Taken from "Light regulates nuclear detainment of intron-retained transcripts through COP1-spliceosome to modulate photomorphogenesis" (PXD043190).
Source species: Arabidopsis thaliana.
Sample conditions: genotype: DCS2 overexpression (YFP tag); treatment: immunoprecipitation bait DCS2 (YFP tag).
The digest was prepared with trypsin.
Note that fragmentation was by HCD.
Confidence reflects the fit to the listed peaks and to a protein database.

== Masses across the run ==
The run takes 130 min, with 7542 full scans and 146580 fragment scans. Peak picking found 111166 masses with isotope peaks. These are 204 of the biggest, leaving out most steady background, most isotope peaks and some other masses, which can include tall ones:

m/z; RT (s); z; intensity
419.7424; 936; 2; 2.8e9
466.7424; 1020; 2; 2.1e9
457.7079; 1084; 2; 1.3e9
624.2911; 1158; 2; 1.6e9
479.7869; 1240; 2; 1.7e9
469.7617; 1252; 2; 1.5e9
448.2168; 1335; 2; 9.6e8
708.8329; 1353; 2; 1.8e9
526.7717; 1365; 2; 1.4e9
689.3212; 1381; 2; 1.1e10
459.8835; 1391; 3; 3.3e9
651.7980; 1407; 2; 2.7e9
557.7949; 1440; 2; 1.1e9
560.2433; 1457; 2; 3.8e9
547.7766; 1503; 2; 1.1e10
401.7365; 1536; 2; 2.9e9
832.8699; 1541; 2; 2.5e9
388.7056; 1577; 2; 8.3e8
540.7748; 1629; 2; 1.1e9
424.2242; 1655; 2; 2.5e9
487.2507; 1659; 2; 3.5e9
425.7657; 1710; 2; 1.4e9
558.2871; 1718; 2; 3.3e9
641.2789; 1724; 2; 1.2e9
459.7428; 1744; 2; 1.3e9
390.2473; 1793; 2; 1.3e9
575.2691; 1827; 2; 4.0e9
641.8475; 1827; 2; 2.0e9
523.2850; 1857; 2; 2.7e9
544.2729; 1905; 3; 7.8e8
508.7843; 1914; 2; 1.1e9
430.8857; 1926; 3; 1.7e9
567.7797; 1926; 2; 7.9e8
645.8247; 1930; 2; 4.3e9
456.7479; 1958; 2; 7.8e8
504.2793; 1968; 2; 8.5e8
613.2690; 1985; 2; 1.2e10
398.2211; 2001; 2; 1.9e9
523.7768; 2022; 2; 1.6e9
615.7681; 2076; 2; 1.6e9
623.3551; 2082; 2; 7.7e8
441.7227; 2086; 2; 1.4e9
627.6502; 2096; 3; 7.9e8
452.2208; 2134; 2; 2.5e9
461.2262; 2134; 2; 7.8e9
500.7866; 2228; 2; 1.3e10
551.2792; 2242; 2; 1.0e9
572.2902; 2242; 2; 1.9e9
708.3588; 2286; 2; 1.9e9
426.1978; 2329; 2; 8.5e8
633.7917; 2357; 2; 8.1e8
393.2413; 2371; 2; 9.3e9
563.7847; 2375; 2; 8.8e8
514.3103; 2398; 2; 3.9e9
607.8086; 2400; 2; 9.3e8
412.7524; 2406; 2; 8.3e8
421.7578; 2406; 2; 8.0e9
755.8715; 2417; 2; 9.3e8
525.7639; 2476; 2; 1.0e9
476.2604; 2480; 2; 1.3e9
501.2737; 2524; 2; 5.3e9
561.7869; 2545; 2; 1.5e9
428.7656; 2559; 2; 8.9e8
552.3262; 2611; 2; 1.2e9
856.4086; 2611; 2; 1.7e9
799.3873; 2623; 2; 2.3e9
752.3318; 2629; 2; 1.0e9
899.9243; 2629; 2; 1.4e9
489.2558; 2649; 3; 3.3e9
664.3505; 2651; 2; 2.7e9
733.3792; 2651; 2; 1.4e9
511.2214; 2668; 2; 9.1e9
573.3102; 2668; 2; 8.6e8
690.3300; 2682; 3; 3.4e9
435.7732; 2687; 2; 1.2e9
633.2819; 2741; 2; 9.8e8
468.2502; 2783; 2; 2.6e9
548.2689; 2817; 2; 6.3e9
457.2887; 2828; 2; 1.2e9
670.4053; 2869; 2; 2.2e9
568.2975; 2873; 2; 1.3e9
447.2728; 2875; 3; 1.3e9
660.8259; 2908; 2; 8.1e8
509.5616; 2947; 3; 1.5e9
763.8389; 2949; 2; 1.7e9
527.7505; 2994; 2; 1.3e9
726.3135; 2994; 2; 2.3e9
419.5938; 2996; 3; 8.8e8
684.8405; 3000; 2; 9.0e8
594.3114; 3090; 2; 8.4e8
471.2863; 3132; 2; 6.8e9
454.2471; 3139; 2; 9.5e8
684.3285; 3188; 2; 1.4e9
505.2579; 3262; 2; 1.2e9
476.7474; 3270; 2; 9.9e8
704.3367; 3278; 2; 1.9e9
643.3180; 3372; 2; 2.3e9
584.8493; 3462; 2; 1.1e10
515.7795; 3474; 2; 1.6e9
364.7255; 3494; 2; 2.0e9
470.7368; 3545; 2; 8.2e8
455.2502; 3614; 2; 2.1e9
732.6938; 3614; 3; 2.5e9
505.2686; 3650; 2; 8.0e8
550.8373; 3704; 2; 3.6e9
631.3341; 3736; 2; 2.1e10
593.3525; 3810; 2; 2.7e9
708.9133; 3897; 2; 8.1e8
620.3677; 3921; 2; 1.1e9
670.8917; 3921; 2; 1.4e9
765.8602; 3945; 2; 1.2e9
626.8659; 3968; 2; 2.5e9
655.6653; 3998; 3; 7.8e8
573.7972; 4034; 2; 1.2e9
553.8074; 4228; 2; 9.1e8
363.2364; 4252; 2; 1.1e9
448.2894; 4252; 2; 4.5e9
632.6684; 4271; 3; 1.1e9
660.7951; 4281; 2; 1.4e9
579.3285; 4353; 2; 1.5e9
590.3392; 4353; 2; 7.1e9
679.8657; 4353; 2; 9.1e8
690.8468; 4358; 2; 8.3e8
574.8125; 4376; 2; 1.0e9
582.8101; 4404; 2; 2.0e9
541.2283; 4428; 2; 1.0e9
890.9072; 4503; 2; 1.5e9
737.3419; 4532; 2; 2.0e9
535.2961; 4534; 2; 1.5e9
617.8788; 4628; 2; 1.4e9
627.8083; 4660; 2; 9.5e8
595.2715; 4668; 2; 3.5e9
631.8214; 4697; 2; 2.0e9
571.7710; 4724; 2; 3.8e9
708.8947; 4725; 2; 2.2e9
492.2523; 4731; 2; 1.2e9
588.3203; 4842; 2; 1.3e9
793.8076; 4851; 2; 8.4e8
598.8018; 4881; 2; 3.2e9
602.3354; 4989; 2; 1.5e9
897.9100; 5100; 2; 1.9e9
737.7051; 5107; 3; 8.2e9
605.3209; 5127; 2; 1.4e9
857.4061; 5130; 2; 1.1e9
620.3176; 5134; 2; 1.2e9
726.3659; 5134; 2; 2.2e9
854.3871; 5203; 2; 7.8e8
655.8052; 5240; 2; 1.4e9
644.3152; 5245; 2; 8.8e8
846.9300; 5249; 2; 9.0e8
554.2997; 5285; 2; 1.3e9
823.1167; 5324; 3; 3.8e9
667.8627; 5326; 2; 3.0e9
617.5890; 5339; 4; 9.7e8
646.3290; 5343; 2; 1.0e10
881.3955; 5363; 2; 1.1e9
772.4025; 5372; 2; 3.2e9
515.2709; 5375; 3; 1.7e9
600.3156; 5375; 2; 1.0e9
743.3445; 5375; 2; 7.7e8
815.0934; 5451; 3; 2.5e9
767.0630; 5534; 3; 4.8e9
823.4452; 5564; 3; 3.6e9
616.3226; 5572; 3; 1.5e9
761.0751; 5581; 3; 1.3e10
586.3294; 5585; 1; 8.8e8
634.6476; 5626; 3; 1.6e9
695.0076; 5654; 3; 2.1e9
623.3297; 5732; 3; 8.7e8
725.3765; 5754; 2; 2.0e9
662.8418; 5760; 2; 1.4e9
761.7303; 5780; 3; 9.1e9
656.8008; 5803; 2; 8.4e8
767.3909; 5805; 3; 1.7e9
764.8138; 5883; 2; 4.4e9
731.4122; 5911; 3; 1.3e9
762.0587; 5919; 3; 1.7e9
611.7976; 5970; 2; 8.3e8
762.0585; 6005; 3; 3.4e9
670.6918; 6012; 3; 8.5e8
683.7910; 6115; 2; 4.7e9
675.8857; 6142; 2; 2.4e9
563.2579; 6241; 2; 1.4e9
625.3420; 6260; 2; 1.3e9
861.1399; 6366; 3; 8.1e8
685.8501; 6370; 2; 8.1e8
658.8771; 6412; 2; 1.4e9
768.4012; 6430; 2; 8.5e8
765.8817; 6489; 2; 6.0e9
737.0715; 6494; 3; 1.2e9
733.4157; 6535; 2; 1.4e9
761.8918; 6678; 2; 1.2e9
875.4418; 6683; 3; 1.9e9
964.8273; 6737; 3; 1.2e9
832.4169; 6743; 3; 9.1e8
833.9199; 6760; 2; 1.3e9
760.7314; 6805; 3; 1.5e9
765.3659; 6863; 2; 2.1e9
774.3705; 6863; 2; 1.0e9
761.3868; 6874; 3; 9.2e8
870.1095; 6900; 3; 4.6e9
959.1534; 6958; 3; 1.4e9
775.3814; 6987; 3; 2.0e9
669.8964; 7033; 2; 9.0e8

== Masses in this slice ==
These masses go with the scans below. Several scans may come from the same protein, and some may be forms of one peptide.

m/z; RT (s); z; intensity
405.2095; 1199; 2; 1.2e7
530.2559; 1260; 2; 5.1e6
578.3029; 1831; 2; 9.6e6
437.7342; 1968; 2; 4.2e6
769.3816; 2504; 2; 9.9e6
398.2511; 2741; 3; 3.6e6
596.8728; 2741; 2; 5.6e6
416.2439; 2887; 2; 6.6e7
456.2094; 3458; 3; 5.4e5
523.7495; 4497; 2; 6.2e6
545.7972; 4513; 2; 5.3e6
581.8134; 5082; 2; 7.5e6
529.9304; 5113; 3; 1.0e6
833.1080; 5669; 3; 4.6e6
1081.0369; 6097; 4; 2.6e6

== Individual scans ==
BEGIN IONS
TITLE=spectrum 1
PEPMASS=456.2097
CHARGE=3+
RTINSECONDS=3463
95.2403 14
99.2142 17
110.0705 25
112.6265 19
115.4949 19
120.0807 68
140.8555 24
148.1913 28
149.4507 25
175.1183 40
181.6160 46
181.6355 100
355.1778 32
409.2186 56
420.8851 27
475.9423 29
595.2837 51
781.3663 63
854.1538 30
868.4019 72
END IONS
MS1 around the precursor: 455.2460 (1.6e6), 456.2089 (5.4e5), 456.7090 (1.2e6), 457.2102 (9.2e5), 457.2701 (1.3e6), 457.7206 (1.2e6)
Suggested sequence: VFDHSWADAYR, probability 99%
Peak assignments: 110.0705 = immonium H | 120.0807 = immonium F | 175.1183 = y1 | 409.2186 = y3 | 595.2837 = y5 | 781.3663 = y6 | 868.4019 = y7

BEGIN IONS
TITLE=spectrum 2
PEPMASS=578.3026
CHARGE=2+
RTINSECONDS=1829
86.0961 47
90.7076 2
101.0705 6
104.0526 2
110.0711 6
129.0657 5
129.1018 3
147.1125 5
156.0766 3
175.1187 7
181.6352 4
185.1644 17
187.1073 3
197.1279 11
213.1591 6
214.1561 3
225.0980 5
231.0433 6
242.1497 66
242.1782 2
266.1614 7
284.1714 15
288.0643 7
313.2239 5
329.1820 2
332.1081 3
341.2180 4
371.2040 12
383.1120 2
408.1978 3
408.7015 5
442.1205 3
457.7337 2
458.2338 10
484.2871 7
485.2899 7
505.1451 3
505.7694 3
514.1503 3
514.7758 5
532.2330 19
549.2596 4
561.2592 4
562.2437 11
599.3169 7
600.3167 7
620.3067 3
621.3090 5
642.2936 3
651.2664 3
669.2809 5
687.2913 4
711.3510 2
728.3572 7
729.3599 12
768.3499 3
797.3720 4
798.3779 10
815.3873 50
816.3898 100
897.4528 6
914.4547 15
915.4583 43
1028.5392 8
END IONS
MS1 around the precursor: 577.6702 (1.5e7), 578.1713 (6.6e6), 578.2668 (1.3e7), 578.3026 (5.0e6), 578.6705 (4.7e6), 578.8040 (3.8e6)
Suggested sequence: GALVSEDLSHK, probability 99%
Peak assignments: 86.0961 = immonium L/I | 101.0705 = a2 | 110.0711 = immonium H | 129.0657 = b2 | 129.1018 = y1-H2O | 147.1125 = y1 | 185.1644 = internal LV-CO | 187.1073 = internal VS | 213.1591 = internal LV | 214.1561 = a3 | 225.0980 = internal SH | 242.1497 = b3 | 266.1614 = y2-H2O | 284.1714 = y2 | 313.2239 = a4 | 332.1081 = internal SED | 341.2180 = b4 | 371.2040 = y3 | 408.1978 = y7(2+) | 457.7337 = y8(2+) | 484.2871 = y4 | 599.3169 = y5 | 728.3572 = y6 | 797.3720 = y7-H2O | 815.3873 = y7 | 914.4547 = y8

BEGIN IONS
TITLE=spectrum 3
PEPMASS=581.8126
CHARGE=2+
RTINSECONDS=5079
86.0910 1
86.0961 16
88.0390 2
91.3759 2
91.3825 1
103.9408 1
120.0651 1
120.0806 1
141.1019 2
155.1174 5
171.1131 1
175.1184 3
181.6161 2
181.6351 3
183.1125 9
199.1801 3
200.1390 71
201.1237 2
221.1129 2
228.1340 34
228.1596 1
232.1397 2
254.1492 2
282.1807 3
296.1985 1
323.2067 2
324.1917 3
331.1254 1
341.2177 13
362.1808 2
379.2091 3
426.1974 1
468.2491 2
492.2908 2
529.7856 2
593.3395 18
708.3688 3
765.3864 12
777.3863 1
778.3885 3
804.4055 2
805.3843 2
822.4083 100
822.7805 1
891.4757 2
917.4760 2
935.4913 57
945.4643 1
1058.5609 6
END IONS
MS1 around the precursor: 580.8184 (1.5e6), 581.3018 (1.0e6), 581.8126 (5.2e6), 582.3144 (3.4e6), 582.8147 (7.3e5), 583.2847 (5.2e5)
Suggested sequence: NLIGGDTLFGR, probability 99%
Peak assignments: 86.0961 = immonium L/I | 88.0390 = immonium D | 120.0806 = immonium F | 171.1131 = internal IG | 175.1184 = y1 | 200.1390 = a2 | 228.1340 = b2 | 232.1397 = y2 | 323.2067 = b3-H2O | 324.1917 = b3-NH3 | 331.1254 = internal GGDT | 341.2177 = b3 | 362.1808 = y3-NH3 | 379.2091 = y3 | 468.2491 = y9(2+) | 492.2908 = y4 | 593.3395 = y5 | 708.3688 = y6 | 765.3864 = y7 | 804.4055 = y8-H2O | 805.3843 = y8-NH3 | 822.4083 = y8 | 917.4760 = y9-H2O | 935.4913 = y9

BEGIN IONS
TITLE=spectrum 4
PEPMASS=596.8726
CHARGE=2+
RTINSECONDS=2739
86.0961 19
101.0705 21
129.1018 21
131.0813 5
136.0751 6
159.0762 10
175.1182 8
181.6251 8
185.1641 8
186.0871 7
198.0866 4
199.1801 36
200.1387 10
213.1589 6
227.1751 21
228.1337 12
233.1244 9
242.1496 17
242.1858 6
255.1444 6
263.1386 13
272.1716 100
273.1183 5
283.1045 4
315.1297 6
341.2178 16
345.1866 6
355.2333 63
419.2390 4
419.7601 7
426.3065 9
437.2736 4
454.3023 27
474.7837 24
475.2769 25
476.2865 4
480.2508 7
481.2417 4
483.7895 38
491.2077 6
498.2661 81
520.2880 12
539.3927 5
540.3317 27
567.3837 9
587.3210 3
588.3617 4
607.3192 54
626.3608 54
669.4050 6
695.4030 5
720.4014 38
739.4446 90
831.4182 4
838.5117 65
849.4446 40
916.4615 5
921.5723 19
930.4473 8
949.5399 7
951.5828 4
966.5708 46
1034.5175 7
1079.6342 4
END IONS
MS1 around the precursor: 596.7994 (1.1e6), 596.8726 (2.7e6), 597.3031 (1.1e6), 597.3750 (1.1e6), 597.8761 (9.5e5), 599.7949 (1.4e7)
Suggested sequence: LLQVLKPEPR, probability 99%
Peak assignments: 86.0961 = immonium L/I | 101.0705 = immonium Q | 175.1182 = y1 | 185.1641 = internal VL-CO | 199.1801 = a2 | 200.1387 = internal QV-CO | 213.1589 = internal VL | 227.1751 = b2 | 228.1337 = internal QV | 242.1496 = internal LQ | 242.1858 = internal LK | 255.1444 = y2-NH3 | 272.1716 = y2 | 341.2178 = internal LQV | 355.2333 = b3 | 419.7601 = y7(2+) | 426.3065 = a4 | 437.2736 = b4-NH3 | 454.3023 = b4 | 474.7837 = y8-H2O(2+) | 475.2769 = y8-NH3(2+) | 480.2508 = y4-H2O | 481.2417 = y4-NH3 | 483.7895 = y8(2+) | 498.2661 = y4 | 539.3927 = a5 | 540.3317 = y9(2+) | 567.3837 = b5 | 588.3617 = parent-NH3(2+) | 626.3608 = y5 | 739.4446 = y6 | 838.5117 = y7 | 921.5723 = b8 | 949.5399 = y8-NH3 | 966.5708 = y8

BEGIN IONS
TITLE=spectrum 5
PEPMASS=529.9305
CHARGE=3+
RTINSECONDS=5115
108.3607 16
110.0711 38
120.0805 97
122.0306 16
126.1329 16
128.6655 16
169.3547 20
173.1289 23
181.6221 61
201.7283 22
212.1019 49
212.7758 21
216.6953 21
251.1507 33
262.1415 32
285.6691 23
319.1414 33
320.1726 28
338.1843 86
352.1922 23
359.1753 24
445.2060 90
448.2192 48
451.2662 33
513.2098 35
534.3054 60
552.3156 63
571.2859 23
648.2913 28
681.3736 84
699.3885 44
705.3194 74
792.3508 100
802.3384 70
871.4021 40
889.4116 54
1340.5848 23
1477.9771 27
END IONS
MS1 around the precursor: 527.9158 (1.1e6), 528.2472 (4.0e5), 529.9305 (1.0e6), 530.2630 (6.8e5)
Suggested sequence: SLHITFPSGAEWDK, probability 99%
Peak assignments: 110.0711 = immonium H | 120.0805 = immonium F | 173.1289 = a2 | 251.1507 = internal LH | 262.1415 = y2 | 320.1726 = b3-H2O | 338.1843 = b3 | 445.2060 = y8(2+) | 448.2192 = y3 | 451.2662 = b4 | 534.3054 = b5-H2O | 552.3156 = b5 | 648.2913 = y5 | 681.3736 = b6-H2O | 699.3885 = b6 | 705.3194 = y6 | 792.3508 = y7 | 871.4021 = y8-H2O | 889.4116 = y8

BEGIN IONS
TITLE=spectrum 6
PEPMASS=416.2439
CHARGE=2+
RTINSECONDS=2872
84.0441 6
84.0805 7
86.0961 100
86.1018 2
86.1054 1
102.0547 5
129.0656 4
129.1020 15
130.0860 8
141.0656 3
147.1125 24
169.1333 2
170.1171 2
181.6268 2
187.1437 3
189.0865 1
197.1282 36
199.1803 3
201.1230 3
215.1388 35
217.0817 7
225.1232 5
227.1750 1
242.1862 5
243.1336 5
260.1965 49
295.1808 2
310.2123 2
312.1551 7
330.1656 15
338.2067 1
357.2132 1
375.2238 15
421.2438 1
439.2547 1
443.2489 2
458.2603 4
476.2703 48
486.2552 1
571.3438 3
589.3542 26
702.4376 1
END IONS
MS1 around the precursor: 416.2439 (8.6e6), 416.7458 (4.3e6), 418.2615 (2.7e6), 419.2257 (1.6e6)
Suggested sequence: ELLSELK, probability 95%
Peak assignments: 84.0441 = immonium E-H2O | 84.0805 = immonium K-NH3 | 86.0961 = immonium L/I | 102.0547 = a1 | 129.1020 = y1-H2O | 130.0860 = y1-NH3 | 147.1125 = y1 | 189.0865 = internal SE-CO | 199.1803 = internal LL-CO | 201.1230 = internal LS | 215.1388 = a2 | 217.0817 = internal SE | 225.1232 = b2-H2O | 227.1750 = internal LL | 242.1862 = y2-H2O | 243.1336 = b2 | 260.1965 = y2 | 295.1808 = y5(2+) | 312.1551 = internal LSE-H2O | 330.1656 = internal LSE | 338.2067 = b3-H2O | 443.2489 = b4 | 458.2603 = y4-H2O | 476.2703 = y4 | 571.3438 = y5-H2O | 589.3542 = y5 | 702.4376 = y6

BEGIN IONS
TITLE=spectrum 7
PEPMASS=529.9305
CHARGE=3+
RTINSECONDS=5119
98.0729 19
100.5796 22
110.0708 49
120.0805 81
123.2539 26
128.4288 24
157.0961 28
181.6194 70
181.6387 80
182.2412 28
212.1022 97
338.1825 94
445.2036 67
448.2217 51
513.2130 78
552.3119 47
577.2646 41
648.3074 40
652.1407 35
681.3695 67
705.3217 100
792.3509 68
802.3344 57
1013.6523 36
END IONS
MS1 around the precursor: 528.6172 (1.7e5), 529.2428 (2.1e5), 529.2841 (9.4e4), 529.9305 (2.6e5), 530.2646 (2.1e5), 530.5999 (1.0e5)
Same precursor as scan 5 and at about the same time. The peaks in common include scan 5's b3, b5, y3, y6, y7 and y8(2+).
Suggested sequence: SLHITFPSGAEWDK, probability 99%
Peak assignments: 110.0708 = immonium H | 120.0805 = immonium F | 338.1825 = b3 | 445.2036 = y8(2+) | 448.2217 = y3 | 552.3119 = b5 | 577.2646 = y4 | 648.3074 = y5 | 681.3695 = b6-H2O | 705.3217 = y6 | 792.3509 = y7

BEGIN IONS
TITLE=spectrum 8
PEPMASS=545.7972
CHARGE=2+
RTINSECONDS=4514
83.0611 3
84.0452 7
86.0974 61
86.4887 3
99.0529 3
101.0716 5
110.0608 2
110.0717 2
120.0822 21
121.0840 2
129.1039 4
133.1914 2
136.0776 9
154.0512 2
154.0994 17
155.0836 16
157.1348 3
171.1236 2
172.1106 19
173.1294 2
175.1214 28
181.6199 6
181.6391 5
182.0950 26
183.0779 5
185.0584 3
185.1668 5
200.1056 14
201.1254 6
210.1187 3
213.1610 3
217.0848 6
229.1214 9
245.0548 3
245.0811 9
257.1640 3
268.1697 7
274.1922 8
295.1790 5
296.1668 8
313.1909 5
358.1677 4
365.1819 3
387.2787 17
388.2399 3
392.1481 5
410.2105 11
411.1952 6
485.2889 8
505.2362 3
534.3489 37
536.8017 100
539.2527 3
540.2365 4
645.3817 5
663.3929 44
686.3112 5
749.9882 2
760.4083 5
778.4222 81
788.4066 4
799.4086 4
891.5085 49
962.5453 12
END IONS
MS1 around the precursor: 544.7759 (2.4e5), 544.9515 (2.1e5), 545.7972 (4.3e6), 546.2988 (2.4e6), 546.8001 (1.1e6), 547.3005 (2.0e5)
Suggested sequence: QAIDEFLVR, probability 99%
Peak assignments: 84.0452 = immonium E-H2O | 86.0974 = immonium L/I | 101.0716 = a1 | 120.0822 = immonium F | 121.0840 = immonium F+i | 172.1106 = a2 | 175.1214 = y1 | 182.0950 = b2-H2O | 183.0779 = b2-NH3 | 185.1668 = internal LV-CO | 200.1056 = b2 | 201.1254 = internal ID-CO | 213.1610 = internal LV | 217.0848 = internal DE-CO | 229.1214 = internal ID | 245.0811 = internal DE | 257.1640 = y2-NH3 | 274.1922 = y2 | 295.1790 = b3-H2O | 296.1668 = b3-NH3 | 313.1909 = b3 | 358.1677 = internal IDE | 387.2787 = y3 | 410.2105 = b4-H2O | 411.1952 = b4-NH3 | 505.2362 = internal IDEF | 534.3489 = y4 | 536.8017 = parent-H2O(2+) | 539.2527 = b5-H2O | 540.2365 = b5-NH3 | 645.3817 = y5-H2O | 663.3929 = y5 | 760.4083 = y6-H2O | 778.4222 = y6 | 799.4086 = b7-H2O | 891.5085 = y7 | 962.5453 = y8

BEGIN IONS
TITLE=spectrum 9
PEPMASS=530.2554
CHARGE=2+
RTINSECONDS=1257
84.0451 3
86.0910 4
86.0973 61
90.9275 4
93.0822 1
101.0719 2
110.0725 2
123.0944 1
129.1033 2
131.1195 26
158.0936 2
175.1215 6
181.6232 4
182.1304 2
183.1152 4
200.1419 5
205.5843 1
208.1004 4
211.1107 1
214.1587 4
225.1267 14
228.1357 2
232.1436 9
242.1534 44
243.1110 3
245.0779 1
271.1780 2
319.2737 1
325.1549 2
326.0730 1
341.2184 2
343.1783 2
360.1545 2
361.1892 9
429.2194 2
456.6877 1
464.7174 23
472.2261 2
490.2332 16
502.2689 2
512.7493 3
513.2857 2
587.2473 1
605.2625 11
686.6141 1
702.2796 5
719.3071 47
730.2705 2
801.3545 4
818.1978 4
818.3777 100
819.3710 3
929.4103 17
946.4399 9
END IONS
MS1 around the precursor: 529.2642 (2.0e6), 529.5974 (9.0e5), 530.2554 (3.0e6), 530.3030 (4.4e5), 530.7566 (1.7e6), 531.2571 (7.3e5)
Suggested sequence: IQVNDEEGR, probability 99%
Peak assignments: 84.0451 = immonium E-H2O | 86.0973 = immonium L/I | 101.0719 = immonium Q | 158.0936 = y1-NH3 | 175.1215 = y1 | 200.1419 = internal QV-CO | 214.1587 = a2 | 225.1267 = b2-NH3 | 228.1357 = internal QV | 232.1436 = y2 | 242.1534 = b2 | 343.1783 = y3-H2O | 360.1545 = y6(2+) | 361.1892 = y3 | 464.7174 = y8-H2O(2+) | 472.2261 = y4-H2O | 490.2332 = y4 | 587.2473 = y5-H2O | 605.2625 = y5 | 702.2796 = y6-NH3 | 719.3071 = y6 | 801.3545 = y7-NH3 | 818.3777 = y7 | 929.4103 = y8-NH3 | 946.4399 = y8

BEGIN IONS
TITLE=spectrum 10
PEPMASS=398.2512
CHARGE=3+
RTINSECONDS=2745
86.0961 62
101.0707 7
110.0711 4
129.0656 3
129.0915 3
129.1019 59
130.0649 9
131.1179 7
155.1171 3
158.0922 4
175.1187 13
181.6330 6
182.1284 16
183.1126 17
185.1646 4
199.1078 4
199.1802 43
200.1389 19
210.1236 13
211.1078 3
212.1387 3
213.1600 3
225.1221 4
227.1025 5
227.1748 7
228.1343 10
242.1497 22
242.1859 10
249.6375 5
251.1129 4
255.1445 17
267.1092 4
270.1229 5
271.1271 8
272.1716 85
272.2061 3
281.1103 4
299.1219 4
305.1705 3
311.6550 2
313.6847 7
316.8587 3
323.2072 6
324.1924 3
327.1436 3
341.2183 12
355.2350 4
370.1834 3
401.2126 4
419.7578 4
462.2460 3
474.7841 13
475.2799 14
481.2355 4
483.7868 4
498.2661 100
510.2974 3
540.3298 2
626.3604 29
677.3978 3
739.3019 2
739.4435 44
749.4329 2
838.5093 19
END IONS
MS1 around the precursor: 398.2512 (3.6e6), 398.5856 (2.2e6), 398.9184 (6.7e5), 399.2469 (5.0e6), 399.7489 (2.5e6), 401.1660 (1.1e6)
The same neutral mass as scan 4, at another charge and at about the same time. Recurring here: that scan's y2, y4, y5, y6, y7, y7(2+), y8(2+) and y9(2+).
Suggested sequence: LLQVLKPEPR, probability 99%
Peak assignments: 86.0961 = immonium L/I | 101.0707 = immonium Q | 158.0922 = y1-NH3 | 175.1187 = y1 | 185.1646 = internal VL-CO | 199.1078 = internal PE-CO | 199.1802 = a2 | 200.1389 = internal QV-CO | 213.1600 = internal VL | 227.1025 = internal PE | 227.1748 = b2 | 228.1343 = internal QV | 242.1497 = internal LQ | 242.1859 = internal LK | 249.6375 = y4(2+) | 255.1445 = y2-NH3 | 272.1716 = y2 | 305.1705 = y5-NH3(2+) | 313.6847 = y5(2+) | 341.2183 = internal LQV | 355.2350 = b3 | 401.2126 = y3 | 419.7578 = y7(2+) | 474.7841 = y8-H2O(2+) | 475.2799 = y8-NH3(2+) | 481.2355 = y4-NH3 | 483.7868 = y8(2+) | 498.2661 = y4 | 540.3298 = y9(2+) | 626.3604 = y5 | 739.4435 = y6 | 838.5093 = y7

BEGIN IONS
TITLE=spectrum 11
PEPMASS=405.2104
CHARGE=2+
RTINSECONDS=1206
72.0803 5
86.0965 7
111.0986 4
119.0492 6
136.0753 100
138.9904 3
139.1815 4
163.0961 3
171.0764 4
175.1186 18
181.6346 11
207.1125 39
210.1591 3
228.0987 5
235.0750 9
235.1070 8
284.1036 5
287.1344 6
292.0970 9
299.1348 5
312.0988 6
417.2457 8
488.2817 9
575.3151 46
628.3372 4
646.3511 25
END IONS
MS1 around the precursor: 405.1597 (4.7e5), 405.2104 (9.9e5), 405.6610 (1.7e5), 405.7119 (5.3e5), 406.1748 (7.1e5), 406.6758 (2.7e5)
Suggested sequence: YASAIER, probability 98%
Peak assignments: 86.0965 = immonium L/I | 136.0753 = immonium Y | 175.1186 = y1 | 207.1125 = a2 | 235.1070 = b2 | 287.1344 = y2-NH3 | 417.2457 = y3 | 488.2817 = y4 | 575.3151 = y5 | 628.3372 = y6-H2O | 646.3511 = y6

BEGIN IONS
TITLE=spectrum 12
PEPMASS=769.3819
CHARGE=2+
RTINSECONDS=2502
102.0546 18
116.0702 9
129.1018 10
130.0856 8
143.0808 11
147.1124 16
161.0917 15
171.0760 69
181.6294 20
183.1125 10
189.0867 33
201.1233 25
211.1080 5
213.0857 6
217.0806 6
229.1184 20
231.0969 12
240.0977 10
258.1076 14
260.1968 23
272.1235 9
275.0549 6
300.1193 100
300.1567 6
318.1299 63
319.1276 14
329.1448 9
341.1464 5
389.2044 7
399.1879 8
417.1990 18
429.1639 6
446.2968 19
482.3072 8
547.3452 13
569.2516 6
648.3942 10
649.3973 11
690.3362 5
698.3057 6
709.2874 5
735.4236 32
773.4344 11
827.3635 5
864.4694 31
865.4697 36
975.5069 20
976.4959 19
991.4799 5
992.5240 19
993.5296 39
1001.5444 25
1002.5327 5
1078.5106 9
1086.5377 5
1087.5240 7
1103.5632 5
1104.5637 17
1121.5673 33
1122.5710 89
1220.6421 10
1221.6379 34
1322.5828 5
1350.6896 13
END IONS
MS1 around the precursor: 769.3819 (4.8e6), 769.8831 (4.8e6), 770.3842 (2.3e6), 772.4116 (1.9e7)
Suggested sequence: STEVEQESTTSVLK, probability 99%
Peak assignments: 102.0546 = immonium E | 129.1018 = y1-H2O | 130.0856 = y1-NH3 | 147.1124 = y1 | 161.0917 = a2 | 171.0760 = b2-H2O | 189.0867 = b2 | 201.1233 = internal EV-CO | 211.1080 = internal EV-H2O | 213.0857 = internal TE-H2O | 217.0806 = internal ES | 229.1184 = internal EV | 231.0969 = internal TE | 240.0977 = internal EQ-H2O | 258.1076 = internal EQ | 260.1968 = y2 | 300.1193 = b3-H2O | 318.1299 = b3 | 389.2044 = a4 | 399.1879 = b4-H2O | 417.1990 = b4 | 446.2968 = y4 | 547.3452 = y5 | 648.3942 = y6 | 735.4236 = y7 | 864.4694 = y8 | 975.5069 = y9-NH3 | 992.5240 = y9 | 1103.5632 = y10-H2O | 1121.5673 = y10 | 1220.6421 = y11

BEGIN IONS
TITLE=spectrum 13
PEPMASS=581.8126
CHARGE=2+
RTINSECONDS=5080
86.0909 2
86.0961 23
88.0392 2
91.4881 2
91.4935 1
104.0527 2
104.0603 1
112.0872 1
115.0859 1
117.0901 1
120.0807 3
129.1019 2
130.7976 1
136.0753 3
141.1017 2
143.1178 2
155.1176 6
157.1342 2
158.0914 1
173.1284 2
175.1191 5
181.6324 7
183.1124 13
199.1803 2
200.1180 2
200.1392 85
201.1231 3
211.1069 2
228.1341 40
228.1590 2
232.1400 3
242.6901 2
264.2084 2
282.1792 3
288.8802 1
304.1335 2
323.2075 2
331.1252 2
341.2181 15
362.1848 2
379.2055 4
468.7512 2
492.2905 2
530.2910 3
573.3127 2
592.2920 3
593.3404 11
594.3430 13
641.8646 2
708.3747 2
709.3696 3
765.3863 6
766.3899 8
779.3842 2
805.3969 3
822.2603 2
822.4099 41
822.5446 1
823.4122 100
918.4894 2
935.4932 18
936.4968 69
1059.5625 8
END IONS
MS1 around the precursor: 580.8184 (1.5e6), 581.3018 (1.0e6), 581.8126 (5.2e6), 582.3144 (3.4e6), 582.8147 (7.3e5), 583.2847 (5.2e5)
The same precursor as scan 3 and at about the same time. Shared peaks include scan 3's y1, y2, y3, y4, y5, y7, y8 and y9.
Suggested sequence: NLIGGDTLFGR, probability 99%
Peak assignments: 86.0961 = immonium L/I | 88.0392 = immonium D | 112.0872 = immonium R-NH3 | 120.0807 = immonium F | 158.0914 = y1-NH3 | 175.1191 = y1 | 200.1392 = a2 | 211.1069 = b2-NH3 | 228.1341 = b2 | 232.1400 = y2 | 323.2075 = b3-H2O | 331.1252 = internal GGDT | 341.2181 = b3 | 362.1848 = y3-NH3 | 379.2055 = y3 | 492.2905 = y4 | 593.3404 = y5 | 765.3863 = y7 | 822.4099 = y8 | 935.4932 = y9

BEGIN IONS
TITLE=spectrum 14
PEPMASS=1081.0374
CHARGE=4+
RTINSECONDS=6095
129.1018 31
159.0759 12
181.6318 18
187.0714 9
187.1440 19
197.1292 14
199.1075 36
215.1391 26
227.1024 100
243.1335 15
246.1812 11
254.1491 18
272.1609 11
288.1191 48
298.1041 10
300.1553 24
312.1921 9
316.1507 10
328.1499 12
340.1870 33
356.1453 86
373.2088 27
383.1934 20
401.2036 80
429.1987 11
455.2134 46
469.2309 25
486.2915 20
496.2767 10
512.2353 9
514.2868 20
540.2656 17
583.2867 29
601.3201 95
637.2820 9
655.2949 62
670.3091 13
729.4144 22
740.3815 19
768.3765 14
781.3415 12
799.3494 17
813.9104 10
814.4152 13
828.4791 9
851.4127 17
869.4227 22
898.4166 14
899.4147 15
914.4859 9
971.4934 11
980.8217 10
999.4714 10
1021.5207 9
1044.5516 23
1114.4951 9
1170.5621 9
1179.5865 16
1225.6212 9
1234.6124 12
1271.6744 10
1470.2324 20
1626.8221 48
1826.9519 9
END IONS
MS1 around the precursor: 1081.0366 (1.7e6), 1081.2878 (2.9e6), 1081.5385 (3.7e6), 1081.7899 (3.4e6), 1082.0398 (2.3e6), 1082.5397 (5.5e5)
Suggested sequence: LTGEIPEIEADLTPEEVQSEVTDAKPEEVQSEVKPEEVK, probability 90%
Peak assignments: 129.1018 = y1-H2O | 187.1440 = a2 | 197.1292 = b2-H2O | 215.1391 = b2 | 246.1812 = y2 | 254.1491 = b3-H2O | 272.1609 = b3 | 288.1191 = internal TGE | 300.1553 = internal GEI | 312.1921 = internal LTP | 316.1507 = internal SEV | 328.1499 = internal TPE | 340.1870 = internal EIP | 356.1453 = internal PEE | 373.2088 = a4 | 383.1934 = b4-H2O | 401.2036 = b4 | 429.1987 = internal IEAD | 455.2134 = internal PEEV | 469.2309 = internal EIPE | 486.2915 = a5 | 496.2767 = b5-H2O | 514.2868 = b5 | 540.2656 = internal PEIEA | 601.3201 = y5 | 655.2949 = internal PEIEAD | 670.3091 = internal PEEVQS | 729.4144 = y6 | 740.3815 = b7 | 813.9104 = y14(2+) | 814.4152 = y14(2+)+i | 828.4791 = y7 | 1021.5207 = y18(2+) | 1044.5516 = y9 | 1234.6124 = y22-NH3(2+) | 1271.6744 = y11 | 1470.2324 = y26(2+) | 1626.8221 = y14

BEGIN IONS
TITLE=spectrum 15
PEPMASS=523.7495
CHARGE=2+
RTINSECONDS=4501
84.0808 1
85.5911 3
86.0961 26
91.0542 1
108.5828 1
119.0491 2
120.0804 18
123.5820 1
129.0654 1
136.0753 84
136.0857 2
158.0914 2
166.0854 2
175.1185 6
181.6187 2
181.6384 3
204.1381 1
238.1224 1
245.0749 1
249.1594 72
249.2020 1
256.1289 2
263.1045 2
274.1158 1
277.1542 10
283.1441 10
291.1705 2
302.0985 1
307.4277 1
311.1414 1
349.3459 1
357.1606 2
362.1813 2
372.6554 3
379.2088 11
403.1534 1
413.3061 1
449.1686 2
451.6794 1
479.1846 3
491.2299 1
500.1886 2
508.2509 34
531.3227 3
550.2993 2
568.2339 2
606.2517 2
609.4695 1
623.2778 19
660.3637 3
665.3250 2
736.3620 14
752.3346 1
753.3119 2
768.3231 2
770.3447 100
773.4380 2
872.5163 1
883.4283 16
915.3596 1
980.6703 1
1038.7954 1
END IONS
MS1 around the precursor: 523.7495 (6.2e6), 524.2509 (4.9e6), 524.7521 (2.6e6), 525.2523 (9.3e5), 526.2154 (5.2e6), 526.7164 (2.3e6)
Suggested sequence: YIFDEGFR, probability 99%
Peak assignments: 86.0961 = immonium L/I | 120.0804 = immonium F | 136.0753 = immonium Y | 158.0914 = y1-NH3 | 175.1185 = y1 | 245.0749 = internal DE | 249.1594 = a2 | 263.1045 = internal FD | 277.1542 = b2 | 302.0985 = internal DEG | 362.1813 = y3-NH3 | 379.2088 = y3 | 449.1686 = internal FDEG | 508.2509 = y4 | 606.2517 = y5-NH3 | 623.2778 = y5 | 752.3346 = y6-H2O | 753.3119 = y6-NH3 | 770.3447 = y6 | 883.4283 = y7

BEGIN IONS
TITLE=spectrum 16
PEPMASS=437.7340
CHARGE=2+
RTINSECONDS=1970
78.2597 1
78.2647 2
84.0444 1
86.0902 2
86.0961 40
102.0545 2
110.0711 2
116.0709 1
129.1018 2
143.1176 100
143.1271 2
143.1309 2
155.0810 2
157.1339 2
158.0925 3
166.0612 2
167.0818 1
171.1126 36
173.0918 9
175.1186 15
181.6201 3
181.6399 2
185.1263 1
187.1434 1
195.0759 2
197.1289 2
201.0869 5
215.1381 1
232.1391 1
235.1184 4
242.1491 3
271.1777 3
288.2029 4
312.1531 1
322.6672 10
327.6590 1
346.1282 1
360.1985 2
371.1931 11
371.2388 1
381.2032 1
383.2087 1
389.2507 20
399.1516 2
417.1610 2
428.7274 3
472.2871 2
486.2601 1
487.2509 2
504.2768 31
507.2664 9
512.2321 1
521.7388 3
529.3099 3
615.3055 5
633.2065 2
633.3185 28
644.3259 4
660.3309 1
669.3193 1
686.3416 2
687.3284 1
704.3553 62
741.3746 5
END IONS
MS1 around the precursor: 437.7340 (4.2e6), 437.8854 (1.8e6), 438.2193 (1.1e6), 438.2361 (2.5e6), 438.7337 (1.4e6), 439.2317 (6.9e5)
Suggested sequence: GLAEDTLR, probability 99%
Peak assignments: 84.0444 = immonium E-H2O | 86.0961 = immonium L/I | 102.0545 = immonium E | 143.1176 = a2 | 157.1339 = internal LA-CO | 158.0925 = y1-NH3 | 171.1126 = b2 | 173.0918 = internal AE-CO | 175.1186 = y1 | 185.1263 = internal LA | 187.1434 = internal TL-CO | 197.1289 = internal TL-H2O | 201.0869 = internal AE | 215.1381 = internal TL | 242.1491 = b3 | 271.1777 = y2-NH3 | 288.2029 = y2 | 371.1931 = b4 | 371.2388 = y3-H2O | 389.2507 = y3 | 417.1610 = internal AEDT | 428.7274 = parent-H2O(2+) | 487.2509 = y4-NH3 | 504.2768 = y4 | 615.3055 = y5-H2O | 633.3185 = y5 | 686.3416 = y6-H2O | 687.3284 = y6-NH3 | 704.3553 = y6

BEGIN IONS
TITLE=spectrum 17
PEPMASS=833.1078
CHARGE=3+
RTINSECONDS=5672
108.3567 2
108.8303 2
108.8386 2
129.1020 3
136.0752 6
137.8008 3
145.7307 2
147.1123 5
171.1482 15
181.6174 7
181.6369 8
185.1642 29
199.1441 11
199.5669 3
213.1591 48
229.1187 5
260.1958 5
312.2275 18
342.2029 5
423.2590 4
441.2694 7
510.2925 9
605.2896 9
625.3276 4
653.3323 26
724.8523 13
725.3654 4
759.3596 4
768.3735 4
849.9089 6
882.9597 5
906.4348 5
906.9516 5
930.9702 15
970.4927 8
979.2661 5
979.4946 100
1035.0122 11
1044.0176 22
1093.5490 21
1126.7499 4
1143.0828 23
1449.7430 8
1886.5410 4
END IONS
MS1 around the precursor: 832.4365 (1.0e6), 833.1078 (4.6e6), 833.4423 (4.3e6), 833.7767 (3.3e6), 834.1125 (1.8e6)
Suggested sequence: LVVVEPPQGEPTRDEIIDSYIK, probability 99%
Peak assignments: 129.1020 = y1-H2O | 136.0752 = immonium Y | 147.1123 = y1 | 171.1482 = internal VV-CO | 185.1642 = a2 | 199.1441 = internal VV | 213.1591 = b2 | 229.1187 = internal VE | 260.1958 = y2 | 312.2275 = b3 | 342.2029 = internal IID | 423.2590 = y3 | 510.2925 = y4 | 930.9702 = y16(2+) | 970.4927 = y17-H2O(2+) | 979.4946 = y17(2+) | 1035.0122 = y18-H2O(2+) | 1044.0176 = y18(2+) | 1093.5490 = y19(2+) | 1143.0828 = y20(2+) | 1449.7430 = y12

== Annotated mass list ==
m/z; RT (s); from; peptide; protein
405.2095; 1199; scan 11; YASAIER; HLB1
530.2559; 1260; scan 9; IQVNDEEGR; HLB1
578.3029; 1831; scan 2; GALVSEDLSHK; MORF8
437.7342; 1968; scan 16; GLAEDTLR; HLB1
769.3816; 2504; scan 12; STEVEQESTTSVLK; HLB1
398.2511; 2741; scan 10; LLQVLKPEPR; HLB1
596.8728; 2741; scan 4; LLQVLKPEPR; HLB1
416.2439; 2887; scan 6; ELLSELK; HLB1 (or a close relative)
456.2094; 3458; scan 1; VFDHSWADAYR; Uncharacterized protein (A0A178W2B7)
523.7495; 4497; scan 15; YIFDEGFR; Uncharacterized protein (A0A178W2B7)
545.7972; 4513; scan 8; QAIDEFLVR; Uncharacterized protein (A0A178W2B7)
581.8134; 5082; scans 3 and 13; NLIGGDTLFGR; Uncharacterized protein (A0A178W2B7)
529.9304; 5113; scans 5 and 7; SLHITFPSGAEWDK; Uncharacterized protein (A0A178W2B7)
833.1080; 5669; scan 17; LVVVEPPQGEPTRDEIIDSYIK; MORF8
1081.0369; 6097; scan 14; LTGEIPEIEADLTPEEVQSEVTDAKPEEVQSEVKPEEVK; HLB1

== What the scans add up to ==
- Scans 1, 3, 5, 7, 8, 13 and 15: 5 peptides of Uncharacterized protein (At2g23390, A0A178W2B7). These scans cover residues 166-176, 230-243, 362-372 and 430-446 of its 469 residues.
- Scans 2 and 17: 2 peptides of Multiple organellar RNA editing factor 8, chloroplastic/mitochondrial (MORF8, Q9LKA5). These scans cover residues 101-122 and 150-160 of its 395 residues.
- Scans 4, 6, 9, 10, 11, 12, 14 and 16: 7 peptides of Protein HLB1 (HLB1, Q9FHY8). These scans cover residues 37-75, 123-136, 149-155, 191-199, 212-218, 372-379 and 463-472 of its 565 residues. 1 of the peptides could also come from a close relative.